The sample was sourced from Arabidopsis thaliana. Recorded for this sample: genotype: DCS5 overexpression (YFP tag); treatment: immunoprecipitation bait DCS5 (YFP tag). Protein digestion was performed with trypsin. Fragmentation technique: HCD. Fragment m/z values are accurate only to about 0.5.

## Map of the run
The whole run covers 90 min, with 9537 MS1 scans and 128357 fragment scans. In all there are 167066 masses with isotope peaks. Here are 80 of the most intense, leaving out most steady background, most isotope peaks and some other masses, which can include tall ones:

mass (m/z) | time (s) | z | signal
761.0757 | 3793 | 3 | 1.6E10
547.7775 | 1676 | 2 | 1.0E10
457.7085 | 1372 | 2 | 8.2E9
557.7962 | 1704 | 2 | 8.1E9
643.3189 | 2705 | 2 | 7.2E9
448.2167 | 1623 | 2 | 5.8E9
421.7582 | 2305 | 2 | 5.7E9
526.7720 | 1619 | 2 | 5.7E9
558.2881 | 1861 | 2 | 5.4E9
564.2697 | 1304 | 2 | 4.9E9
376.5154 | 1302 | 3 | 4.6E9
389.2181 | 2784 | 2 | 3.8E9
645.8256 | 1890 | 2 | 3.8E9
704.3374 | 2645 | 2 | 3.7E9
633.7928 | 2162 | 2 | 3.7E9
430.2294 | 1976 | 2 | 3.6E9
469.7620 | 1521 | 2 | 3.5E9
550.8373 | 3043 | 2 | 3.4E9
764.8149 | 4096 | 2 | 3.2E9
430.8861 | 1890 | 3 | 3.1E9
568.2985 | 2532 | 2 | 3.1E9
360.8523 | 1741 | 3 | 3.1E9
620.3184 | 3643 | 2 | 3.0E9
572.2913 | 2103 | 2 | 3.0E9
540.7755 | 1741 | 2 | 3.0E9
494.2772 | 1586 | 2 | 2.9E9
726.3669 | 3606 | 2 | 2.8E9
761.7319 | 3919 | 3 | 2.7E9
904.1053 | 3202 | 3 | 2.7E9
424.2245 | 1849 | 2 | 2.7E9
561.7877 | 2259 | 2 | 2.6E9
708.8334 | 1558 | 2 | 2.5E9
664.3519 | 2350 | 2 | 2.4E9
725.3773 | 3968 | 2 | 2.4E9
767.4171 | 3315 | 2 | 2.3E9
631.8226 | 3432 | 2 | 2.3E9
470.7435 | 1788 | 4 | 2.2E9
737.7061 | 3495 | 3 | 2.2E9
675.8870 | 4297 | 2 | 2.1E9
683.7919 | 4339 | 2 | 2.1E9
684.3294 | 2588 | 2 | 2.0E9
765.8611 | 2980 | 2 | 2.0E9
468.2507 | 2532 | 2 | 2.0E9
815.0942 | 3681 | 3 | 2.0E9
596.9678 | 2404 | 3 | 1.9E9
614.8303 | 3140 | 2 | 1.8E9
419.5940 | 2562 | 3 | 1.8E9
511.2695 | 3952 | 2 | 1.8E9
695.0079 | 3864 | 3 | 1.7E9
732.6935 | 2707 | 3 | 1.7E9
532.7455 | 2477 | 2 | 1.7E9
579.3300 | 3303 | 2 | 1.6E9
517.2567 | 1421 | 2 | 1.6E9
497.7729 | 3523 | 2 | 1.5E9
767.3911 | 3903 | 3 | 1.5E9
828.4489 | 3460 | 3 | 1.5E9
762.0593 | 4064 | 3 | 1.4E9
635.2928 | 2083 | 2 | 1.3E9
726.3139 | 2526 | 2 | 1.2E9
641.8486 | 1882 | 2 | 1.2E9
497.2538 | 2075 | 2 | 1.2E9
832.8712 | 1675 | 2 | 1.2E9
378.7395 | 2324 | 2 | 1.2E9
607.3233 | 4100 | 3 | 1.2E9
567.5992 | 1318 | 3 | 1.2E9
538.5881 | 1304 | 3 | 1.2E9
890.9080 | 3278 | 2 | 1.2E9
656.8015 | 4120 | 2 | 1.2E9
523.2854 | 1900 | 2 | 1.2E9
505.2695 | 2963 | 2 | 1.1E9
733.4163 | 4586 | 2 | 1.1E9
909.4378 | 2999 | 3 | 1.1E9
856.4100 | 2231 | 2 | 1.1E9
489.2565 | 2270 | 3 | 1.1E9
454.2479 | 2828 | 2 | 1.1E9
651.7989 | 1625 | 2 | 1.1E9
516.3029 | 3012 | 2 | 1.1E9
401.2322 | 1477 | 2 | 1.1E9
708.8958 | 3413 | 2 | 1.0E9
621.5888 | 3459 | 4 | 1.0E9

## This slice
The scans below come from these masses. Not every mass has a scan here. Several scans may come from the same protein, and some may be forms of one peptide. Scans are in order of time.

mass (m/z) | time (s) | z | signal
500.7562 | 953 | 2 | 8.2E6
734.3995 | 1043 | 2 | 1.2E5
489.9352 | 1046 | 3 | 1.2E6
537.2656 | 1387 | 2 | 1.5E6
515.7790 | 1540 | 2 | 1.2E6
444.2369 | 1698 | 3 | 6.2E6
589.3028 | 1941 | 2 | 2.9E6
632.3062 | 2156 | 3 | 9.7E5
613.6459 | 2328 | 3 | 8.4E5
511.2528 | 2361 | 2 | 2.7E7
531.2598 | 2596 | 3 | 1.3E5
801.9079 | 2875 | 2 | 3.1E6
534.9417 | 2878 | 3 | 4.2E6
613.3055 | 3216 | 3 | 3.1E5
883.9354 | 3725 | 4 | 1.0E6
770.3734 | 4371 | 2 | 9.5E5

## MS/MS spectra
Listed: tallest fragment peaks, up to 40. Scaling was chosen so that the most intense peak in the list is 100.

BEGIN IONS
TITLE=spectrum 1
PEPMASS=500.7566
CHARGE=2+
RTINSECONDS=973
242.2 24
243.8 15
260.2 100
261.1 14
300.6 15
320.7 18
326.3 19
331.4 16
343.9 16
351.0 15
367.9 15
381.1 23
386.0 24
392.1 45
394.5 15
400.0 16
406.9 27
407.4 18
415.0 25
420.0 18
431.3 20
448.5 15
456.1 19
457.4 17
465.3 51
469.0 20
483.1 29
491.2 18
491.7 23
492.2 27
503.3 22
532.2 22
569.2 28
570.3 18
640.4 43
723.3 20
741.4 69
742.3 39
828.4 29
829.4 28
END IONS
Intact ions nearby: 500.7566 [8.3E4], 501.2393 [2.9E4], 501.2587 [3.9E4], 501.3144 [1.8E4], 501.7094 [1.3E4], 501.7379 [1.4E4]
Best hit: ATSTHAGDIK
Confidence: 99%
Identified fragments: y5+ (503.3) | y6+ (640.4) | y6++ (320.7) | y7+ (741.4) | y8+ (828.4) | y9++ (465.3) | b6+ (569.2) | y2-H2O+ (242.2) | y2+ or b3+ (260.2) | b8-H2O+ or y7-H2O+ (723.3) | precursor-H2O++ (491.7) | y7+ M+1 (742.3)

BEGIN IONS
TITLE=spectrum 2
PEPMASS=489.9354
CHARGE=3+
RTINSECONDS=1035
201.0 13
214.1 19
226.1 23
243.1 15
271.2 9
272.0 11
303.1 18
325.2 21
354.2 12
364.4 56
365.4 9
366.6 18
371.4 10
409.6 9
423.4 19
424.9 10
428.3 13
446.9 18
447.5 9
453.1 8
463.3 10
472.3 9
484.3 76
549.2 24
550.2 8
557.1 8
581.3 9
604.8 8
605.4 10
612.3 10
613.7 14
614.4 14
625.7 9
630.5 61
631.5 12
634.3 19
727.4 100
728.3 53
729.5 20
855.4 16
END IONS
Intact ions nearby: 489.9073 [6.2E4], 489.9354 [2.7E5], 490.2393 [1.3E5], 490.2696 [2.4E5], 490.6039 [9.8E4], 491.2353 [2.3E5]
Best hit: EAAVNKKPPTEQR
Confidence: 99%
Identified fragments: y2+ (303.1) | y5+ (630.5) | y6+ (727.4) | y6++ (364.4) | y7+ (855.4) | y7++ (428.3) | y9++ (549.2) | y9+++ (366.6) | y11++ (634.3) | y11+++ (423.4) | b2+ (201.0) | b3+ (272.0) | y5-H2O+ (612.3) | b7++ or b4+ (371.4) | precursor-H2O+++ (484.3) | y5+ M+1 (631.5) | y6+ M+1 (728.3)

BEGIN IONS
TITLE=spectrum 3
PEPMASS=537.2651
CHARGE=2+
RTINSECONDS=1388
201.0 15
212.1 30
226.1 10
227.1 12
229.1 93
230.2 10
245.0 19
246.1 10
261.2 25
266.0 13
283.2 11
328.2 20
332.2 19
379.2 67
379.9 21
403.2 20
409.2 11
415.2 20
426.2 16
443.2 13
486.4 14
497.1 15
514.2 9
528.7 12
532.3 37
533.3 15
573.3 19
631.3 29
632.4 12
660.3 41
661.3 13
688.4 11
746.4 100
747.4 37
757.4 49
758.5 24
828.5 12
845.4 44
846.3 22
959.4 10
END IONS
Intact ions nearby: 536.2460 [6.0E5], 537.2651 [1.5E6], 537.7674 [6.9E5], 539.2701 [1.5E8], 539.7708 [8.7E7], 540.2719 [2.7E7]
Best hit: NNVDVEAANK
Confidence: 99%
Identified fragments: y2+ (261.2) | y3+ (332.2) | y4+ (403.2) | y5+ (532.3) | y6+ (631.3) | y7+ (746.4) | y8+ (845.4) | y9+ (959.4) | b2+ (229.1) | b3+ (328.2) | b4+ (443.2) | b2-NH3+ (212.1) | b4-NH3+ (426.2) | a2+ (201.0) | a4+ (415.2) | y5-H2O+ or a5+ (514.2) | y5+ M+1 (533.3) | y6+ M+1 (632.4) | y7+ M+1 (747.4) | y8+ M+1 (846.3)

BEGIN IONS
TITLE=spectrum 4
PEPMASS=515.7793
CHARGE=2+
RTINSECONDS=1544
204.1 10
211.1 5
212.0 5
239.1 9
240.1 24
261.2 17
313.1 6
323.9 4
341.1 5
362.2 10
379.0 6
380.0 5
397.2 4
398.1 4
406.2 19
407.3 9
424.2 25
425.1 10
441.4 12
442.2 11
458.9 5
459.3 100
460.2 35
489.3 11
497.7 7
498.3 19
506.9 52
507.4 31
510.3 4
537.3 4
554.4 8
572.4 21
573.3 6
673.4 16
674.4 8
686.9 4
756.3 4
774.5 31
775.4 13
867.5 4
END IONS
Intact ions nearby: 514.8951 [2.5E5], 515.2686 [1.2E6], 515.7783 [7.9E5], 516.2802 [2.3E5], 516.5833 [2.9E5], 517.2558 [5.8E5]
Best hit: QQTTLPTGGK
Confidence: 99%
Identified fragments: y2+ (204.1) | y3+ (261.2) | y4+ (362.2) | y7+ (673.4) | y8+ (774.5) | b2-H2O+ (239.1) | b2-NH3+ (240.1) | b3-NH3+ (341.1) | b9-NH3+ (867.5) | b4-H2O+ or y5-H2O+ (441.4) | y5+ or b4+ (459.3) | y6+ or b5+ (572.4) | precursor-H2O++ (506.9) | y7+ M+1 (674.4) | y8+ M+1 (775.4)

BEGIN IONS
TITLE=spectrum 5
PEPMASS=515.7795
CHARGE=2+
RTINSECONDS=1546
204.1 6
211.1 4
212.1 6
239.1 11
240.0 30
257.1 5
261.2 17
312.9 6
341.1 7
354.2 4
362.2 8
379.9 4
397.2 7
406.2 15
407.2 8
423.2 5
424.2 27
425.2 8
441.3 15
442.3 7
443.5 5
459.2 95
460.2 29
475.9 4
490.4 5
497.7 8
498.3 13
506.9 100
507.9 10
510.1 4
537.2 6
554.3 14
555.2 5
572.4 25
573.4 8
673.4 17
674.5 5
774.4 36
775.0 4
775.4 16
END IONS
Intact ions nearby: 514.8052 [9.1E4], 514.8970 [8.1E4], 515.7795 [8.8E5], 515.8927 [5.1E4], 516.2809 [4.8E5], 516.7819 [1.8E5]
Same precursor as scan 4 and at about the same time. The peaks in common include that scan's y2+, y3+, y4+, y7+ and y8+.
Best hit: QQTTLPTGGK
Confidence: 99%
Identified fragments: y2+ (204.1) | y3+ (261.2) | y4+ (362.2) | y6+ (572.4) | y7+ (673.4) | y8+ (774.4) | b2+ (257.1) | b2-H2O+ (239.1) | b2-NH3+ (240.0) | b3-NH3+ (341.1) | b4-H2O+ or y5-H2O+ (441.3) | y5+ or b4+ (459.2) | b5-H2O+ or y6-H2O+ (554.3) | precursor-H2O++ (506.9) | y6+ M+1 (573.4) | y7+ M+1 (674.5)

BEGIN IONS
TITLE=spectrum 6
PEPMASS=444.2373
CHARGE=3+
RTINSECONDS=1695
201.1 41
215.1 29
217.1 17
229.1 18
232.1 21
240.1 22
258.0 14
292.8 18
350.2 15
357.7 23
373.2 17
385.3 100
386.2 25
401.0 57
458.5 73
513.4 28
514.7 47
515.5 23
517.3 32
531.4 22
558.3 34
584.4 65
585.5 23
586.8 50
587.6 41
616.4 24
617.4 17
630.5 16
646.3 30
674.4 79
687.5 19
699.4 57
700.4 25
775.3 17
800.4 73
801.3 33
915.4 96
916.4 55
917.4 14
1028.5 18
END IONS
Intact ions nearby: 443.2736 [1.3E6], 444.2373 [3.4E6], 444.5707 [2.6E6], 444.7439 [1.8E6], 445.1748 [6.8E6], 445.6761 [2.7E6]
Best hit: ASIEIDNGVREK
Confidence: 45%
Identified fragments: y4+ (531.4) | y10++ (586.8) | y11++ (630.5) | b8+ (800.4) | b8++ (401.0) | y4-H2O+ (513.4) | a4+ (373.2) | b8+ M+1 (801.3)

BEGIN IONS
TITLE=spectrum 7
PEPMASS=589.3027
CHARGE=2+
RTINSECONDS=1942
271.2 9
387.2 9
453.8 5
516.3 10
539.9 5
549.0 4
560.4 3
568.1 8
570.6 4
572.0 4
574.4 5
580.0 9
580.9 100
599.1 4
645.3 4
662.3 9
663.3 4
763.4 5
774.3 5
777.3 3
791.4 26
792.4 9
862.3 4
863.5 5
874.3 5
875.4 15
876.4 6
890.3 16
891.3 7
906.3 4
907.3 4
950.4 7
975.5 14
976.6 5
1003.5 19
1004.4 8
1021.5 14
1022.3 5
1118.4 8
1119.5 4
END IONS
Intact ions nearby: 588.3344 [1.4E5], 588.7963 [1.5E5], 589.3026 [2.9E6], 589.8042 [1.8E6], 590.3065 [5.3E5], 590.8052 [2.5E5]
Best hit: RASSMEEVLR
Confidence: 99%
Identified fragments: y3+ (387.2) | y4+ (516.3) | y7+ (863.5) | y8+ (950.4) | y9+ (1021.5) | b6+ (662.3) | b7+ (791.4) | b8+ (890.3) | b9+ (1003.5) | y2-NH3+ (271.2) | b7-NH3+ (774.3) | a7+ (763.4) | a8+ (862.3) | a9+ (975.5) | b6+ M+1 (663.3) | b7+ M+1 (792.4) | b8+ M+1 (891.3) | b9+ M+1 (1004.4) | y9+ M+1 (1022.3)

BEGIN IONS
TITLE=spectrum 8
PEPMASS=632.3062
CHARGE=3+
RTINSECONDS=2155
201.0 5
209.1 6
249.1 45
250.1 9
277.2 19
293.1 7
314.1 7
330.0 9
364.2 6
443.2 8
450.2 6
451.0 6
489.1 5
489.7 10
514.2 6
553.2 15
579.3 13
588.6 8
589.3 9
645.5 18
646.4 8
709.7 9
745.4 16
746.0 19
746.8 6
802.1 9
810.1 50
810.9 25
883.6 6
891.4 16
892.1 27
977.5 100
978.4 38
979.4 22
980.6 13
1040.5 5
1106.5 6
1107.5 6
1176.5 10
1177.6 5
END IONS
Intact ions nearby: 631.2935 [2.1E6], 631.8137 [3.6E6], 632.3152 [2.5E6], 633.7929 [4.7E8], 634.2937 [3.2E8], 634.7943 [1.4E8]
Best hit: IYEAELAKPGEDESTSR
Confidence: 99%
Identified fragments: y4+ (450.2) | y5+ (579.3) | y9+ (977.5) | y9++ (489.7) | y10++ (553.2) | y11+ (1176.5) | y12++ (645.5) | y13++ (709.7) | y14++ (745.4) | y15++ (810.1) | y16++ (891.4) | b2+ (277.2) | a2+ (249.1) | y11++ or y16-H2O+++ (588.6) | y9+ M+1 (978.4) | y11+ M+1 (1177.6)

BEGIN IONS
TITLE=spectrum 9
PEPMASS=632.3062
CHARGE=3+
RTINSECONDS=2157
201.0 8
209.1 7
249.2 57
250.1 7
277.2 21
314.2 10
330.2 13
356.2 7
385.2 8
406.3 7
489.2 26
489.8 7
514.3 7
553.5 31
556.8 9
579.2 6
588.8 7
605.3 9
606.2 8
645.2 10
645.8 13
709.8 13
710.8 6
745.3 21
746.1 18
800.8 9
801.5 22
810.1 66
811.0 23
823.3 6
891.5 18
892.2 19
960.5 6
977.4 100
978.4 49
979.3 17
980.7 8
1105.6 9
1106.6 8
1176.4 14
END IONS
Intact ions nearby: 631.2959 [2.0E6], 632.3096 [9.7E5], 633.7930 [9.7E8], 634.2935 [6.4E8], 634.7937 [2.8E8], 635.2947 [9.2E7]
Same precursor as scan 8 and at about the same time. Shared peaks include that scan's y9+, y10++, y11+, y12++, y13++, y14++, y15++ and y16++.
Best hit: IYEAELAKPGEDESTSR
Confidence: 99%
Identified fragments: y5+ (579.2) | y7+ (823.3) | y9+ (977.4) | y9++ (489.2) | y10+ (1105.6) | y10++ (553.5) | y11+ (1176.4) | y12++ (645.8) | y13++ (709.8) | y14++ (745.3) | y15++ (810.1) | y16++ (891.5) | b2+ (277.2) | b3+ (406.3) | y9-NH3+ (960.5) | a2+ (249.2) | y9+ M+1 (978.4)

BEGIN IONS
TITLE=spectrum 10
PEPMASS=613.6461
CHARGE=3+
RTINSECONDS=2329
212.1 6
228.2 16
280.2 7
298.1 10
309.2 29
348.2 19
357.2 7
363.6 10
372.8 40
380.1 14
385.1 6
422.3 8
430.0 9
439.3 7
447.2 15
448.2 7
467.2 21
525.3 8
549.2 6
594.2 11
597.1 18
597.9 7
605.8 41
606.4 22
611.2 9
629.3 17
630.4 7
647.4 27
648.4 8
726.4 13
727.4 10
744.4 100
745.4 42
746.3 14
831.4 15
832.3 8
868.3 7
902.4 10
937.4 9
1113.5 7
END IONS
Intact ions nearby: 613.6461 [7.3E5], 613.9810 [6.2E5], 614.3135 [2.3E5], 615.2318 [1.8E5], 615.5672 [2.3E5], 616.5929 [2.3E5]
Best hit: LNENASPPNASPSIVNSK
Confidence: 99%
Identified fragments: y3+ (348.2) | y4+ (447.2) | y6+ (647.4) | y7+ (744.4) | y7++ (372.8) | y8+ (831.4) | y9+ (902.4) | y11+ (1113.5) | y12++ (605.8) | b2+ (228.2) | b3+ (357.2) | b6+ (629.3) | b7+ (726.4) | b9+ (937.4) | b5-NH3+ (525.3) | b6-H2O+ (611.2) | y6+ M+1 (648.4) | y7+ M+1 (745.4) | y8+ M+1 (832.3)

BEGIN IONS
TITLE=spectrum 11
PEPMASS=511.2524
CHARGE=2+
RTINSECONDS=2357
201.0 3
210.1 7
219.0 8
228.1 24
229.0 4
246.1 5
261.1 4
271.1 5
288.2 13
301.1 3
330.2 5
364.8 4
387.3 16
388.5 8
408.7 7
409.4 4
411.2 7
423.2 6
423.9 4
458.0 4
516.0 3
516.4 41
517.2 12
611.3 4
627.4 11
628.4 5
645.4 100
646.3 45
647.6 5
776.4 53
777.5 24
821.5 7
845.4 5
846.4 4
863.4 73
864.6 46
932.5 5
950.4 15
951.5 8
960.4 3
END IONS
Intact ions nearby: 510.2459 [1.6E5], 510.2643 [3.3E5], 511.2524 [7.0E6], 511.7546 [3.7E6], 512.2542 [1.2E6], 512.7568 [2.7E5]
Compared with scan 7, the neutral mass is about 156.10 Da lighter. The peaks in common include scan 7's y3+, y4+, y7+ and y8+.
Best hit: ASSMEEVLR
Confidence: 99%
Identified fragments: y2+ (288.2) | y3+ (387.3) | y4+ (516.4) | y5+ (645.4) | y6+ (776.4) | y7+ (863.4) | y8+ (950.4) | b3+ (246.1) | y5-H2O+ (627.4) | y7-H2O+ (845.4) | y8-H2O+ (932.5) | b3-H2O+ (228.1) | y4+ M+1 (517.2) | y5+ M+1 (646.3) | y6+ M+1 (777.5) | y7+ M+1 (864.6) | y8+ M+1 (951.5)

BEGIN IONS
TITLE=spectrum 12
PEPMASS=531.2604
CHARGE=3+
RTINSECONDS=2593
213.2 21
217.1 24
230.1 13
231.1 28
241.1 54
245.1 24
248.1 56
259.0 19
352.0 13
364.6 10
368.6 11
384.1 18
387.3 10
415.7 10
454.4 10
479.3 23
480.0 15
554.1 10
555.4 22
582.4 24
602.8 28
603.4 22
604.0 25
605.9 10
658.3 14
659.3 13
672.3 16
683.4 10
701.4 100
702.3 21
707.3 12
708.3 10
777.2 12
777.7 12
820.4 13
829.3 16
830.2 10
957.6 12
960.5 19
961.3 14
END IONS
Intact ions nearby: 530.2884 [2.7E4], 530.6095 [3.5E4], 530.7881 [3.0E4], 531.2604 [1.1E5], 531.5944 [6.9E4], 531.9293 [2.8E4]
Best hit: EEEPFMKPGLADTK
Confidence: 99%
Identified fragments: y2+ (248.1) | y7+ (701.4) | y8+ (829.3) | y8++ (415.7) | y9+ (960.5) | y10++ (554.1) | y11++ (602.8) | b2+ (259.0) | y2-H2O+ (230.1) | b2-H2O+ (241.1) | a2+ or y2-NH3+ (231.1) | y7+ M+1 (702.3) | y8+ M+1 (830.2) | y9+ M+1 (961.3)

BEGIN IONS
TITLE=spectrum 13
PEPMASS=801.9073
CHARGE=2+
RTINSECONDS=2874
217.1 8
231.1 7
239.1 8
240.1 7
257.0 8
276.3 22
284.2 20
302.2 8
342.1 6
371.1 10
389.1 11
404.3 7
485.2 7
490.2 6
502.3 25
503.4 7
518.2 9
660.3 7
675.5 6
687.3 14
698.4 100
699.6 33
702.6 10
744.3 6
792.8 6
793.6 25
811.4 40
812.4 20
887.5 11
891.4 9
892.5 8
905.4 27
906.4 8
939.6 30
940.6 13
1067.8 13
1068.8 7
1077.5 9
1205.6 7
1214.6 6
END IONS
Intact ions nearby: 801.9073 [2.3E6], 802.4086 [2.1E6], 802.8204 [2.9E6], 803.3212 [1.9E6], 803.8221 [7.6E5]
Best hit: DDASFQKLPVPETR
Confidence: 99%
Identified fragments: y2+ (276.3) | y4+ (502.3) | y6+ (698.4) | y7+ (811.4) | y8+ (939.6) | y9+ (1067.8) | y10+ (1214.6) | y12++ (687.3) | y13++ (744.3) | b2+ (231.1) | b3+ (302.2) | b4+ (389.1) | b8+ (905.4) | y4-NH3+ (485.2) | b3-H2O+ (284.2) | b4-H2O+ (371.1) | b5-H2O+ (518.2) | b8-H2O+ (887.5) | precursor-H2O++ (792.8) | y4+ M+1 (503.4) | y6+ M+1 (699.6) | y7+ M+1 (812.4) | b8+ M+1 (906.4) | y8+ M+1 (940.6) | y9+ M+1 (1068.8)

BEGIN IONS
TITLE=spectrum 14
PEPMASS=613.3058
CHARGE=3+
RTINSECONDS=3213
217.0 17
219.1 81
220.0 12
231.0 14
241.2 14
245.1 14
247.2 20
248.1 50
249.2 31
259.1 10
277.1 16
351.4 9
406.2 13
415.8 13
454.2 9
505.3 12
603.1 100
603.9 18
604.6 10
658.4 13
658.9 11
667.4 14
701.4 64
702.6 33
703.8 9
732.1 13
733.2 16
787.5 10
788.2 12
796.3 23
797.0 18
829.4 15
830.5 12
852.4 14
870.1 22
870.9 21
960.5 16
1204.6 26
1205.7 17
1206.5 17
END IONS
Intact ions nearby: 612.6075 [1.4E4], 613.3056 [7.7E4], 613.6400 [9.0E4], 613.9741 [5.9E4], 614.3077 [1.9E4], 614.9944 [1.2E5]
Relative to scan 12, this peptide measures about 246.14 Da heavier. Recurring here: scan 12's y2+, y7+, y8+, y9+ and y11++.
Best hit: VFEEEPFMKPGLADTK
Confidence: 99%
Identified fragments: y2+ (248.1) | y7+ (701.4) | y7++ (351.4) | y8+ (829.4) | y9+ (960.5) | y11+ (1204.6) | y11++ (603.1) | y12++ (667.4) | y13++ (732.1) | y15++ (870.1) | b2+ (247.2) | y12-H2O++ (658.4) | a2+ (219.1) | b4+ or b8++ (505.3) | y14++ or b14++ (796.3) | y7+ M+1 (702.6) | y11+ M+1 (1205.7)

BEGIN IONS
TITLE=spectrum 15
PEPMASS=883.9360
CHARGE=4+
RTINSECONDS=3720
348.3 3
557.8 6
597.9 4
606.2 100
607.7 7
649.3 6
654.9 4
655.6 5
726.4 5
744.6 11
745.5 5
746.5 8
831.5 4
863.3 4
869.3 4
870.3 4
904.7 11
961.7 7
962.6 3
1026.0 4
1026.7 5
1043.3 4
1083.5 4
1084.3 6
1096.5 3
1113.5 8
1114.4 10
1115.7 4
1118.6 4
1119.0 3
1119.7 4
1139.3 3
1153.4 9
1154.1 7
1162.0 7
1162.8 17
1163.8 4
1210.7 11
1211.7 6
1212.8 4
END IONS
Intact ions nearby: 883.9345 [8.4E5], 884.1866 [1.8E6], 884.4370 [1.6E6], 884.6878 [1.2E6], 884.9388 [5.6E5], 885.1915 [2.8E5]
Relative to scan 10, this peptide measures about 1693.80 Da heavier. Shared peaks include scan 10's y3+, y7+, y8+, y11+ and y12++.
Best hit: GYPIWHDPNRVDPFLNENASPPNASPSIVNSK
Confidence: 90%
Identified fragments: y3+ (348.3) | y7+ (744.6) | y8+ (831.5) | y11+ (1113.5) | y12++ (606.2) | b7+ (869.3) | b15++ (904.7) | b16++ (961.7) | b17++ (1026.0) | b19++ (1118.6) | b20++ (1162.0) | b20-H2O++ or y31-H2O+++ (1153.4) | y12+ or b21++ (1210.7) | y7+ M+1 (745.5)

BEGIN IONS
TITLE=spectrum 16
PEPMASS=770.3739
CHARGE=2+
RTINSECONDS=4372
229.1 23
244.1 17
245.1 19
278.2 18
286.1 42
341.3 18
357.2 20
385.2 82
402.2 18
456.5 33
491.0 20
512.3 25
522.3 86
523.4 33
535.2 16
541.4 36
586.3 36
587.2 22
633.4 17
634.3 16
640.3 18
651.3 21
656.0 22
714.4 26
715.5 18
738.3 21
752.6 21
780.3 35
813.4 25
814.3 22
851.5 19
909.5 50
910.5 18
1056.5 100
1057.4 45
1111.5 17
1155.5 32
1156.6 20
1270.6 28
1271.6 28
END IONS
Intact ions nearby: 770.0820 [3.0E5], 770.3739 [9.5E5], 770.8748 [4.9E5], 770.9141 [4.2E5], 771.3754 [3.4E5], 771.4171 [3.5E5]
Best hit: VGLDVFEEEPFMK
Confidence: 99%
Identified fragments: y2+ (278.2) | y4+ (522.3) | y5+ (651.3) | y6+ (780.3) | y7+ (909.5) | y8+ (1056.5) | y9+ (1155.5) | y10+ (1270.6) | b4+ (385.2) | y5-H2O+ (633.4) | a4+ (357.2) | y4+ M+1 (523.4) | y7+ M+1 (910.5) | y8+ M+1 (1057.4) | y9+ M+1 (1156.6)

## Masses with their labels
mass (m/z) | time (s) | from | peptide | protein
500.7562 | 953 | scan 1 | ATSTHAGDIK | KAS2
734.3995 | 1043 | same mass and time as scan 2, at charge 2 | EAAVNKKPPTEQR | KAS2
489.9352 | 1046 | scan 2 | EAAVNKKPPTEQR | KAS2
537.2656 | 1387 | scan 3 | NNVDVEAANK | HPR
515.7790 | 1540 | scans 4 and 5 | QQTTLPTGGK | PIN3
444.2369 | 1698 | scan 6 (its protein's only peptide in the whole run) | ASIEIDNGVREK (only a guess) | Glabrous enhancer-binding protein-like DBD domain-containing protein (A0A178VUJ8), if the peptide is right (rests on one peptide)
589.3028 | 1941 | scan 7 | RASSMEEVLR | HPR
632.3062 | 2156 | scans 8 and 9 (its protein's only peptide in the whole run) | IYEAELAKPGEDESTSR | XRCC1 (rests on one peptide)
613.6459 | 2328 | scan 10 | LNENASPPNASPSIVNSK | HPR
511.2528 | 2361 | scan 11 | ASSMEEVLR | HPR
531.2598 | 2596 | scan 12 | EEEPFMKPGLADTK | HPR
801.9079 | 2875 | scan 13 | DDASFQKLPVPETR | SSL12
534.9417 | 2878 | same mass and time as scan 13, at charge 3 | DDASFQKLPVPETR | SSL12
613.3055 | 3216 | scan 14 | VFEEEPFMKPGLADTK | HPR
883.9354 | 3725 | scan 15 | GYPIWHDPNRVDPFLNENASPPNASPSIVNSK | HPR
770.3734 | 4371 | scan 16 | VGLDVFEEEPFMK | HPR

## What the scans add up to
- Scans 1 and 2: 2 peptides of 3-oxoacyl-[acyl-carrier-protein] synthase II, chloroplastic (KAS2, Q9C9P4). These scans cover residues 118-130 and 433-442 of its 541 residues.
- Scans 3, 7, 10, 11, 12, 14, 15 and 16: 8 peptides of Glycerate dehydrogenase HPR, peroxisomal (HPR, Q9C9W5). These scans cover residues 98-107, 226-235, 294-313 and 346-377 of its 386 residues.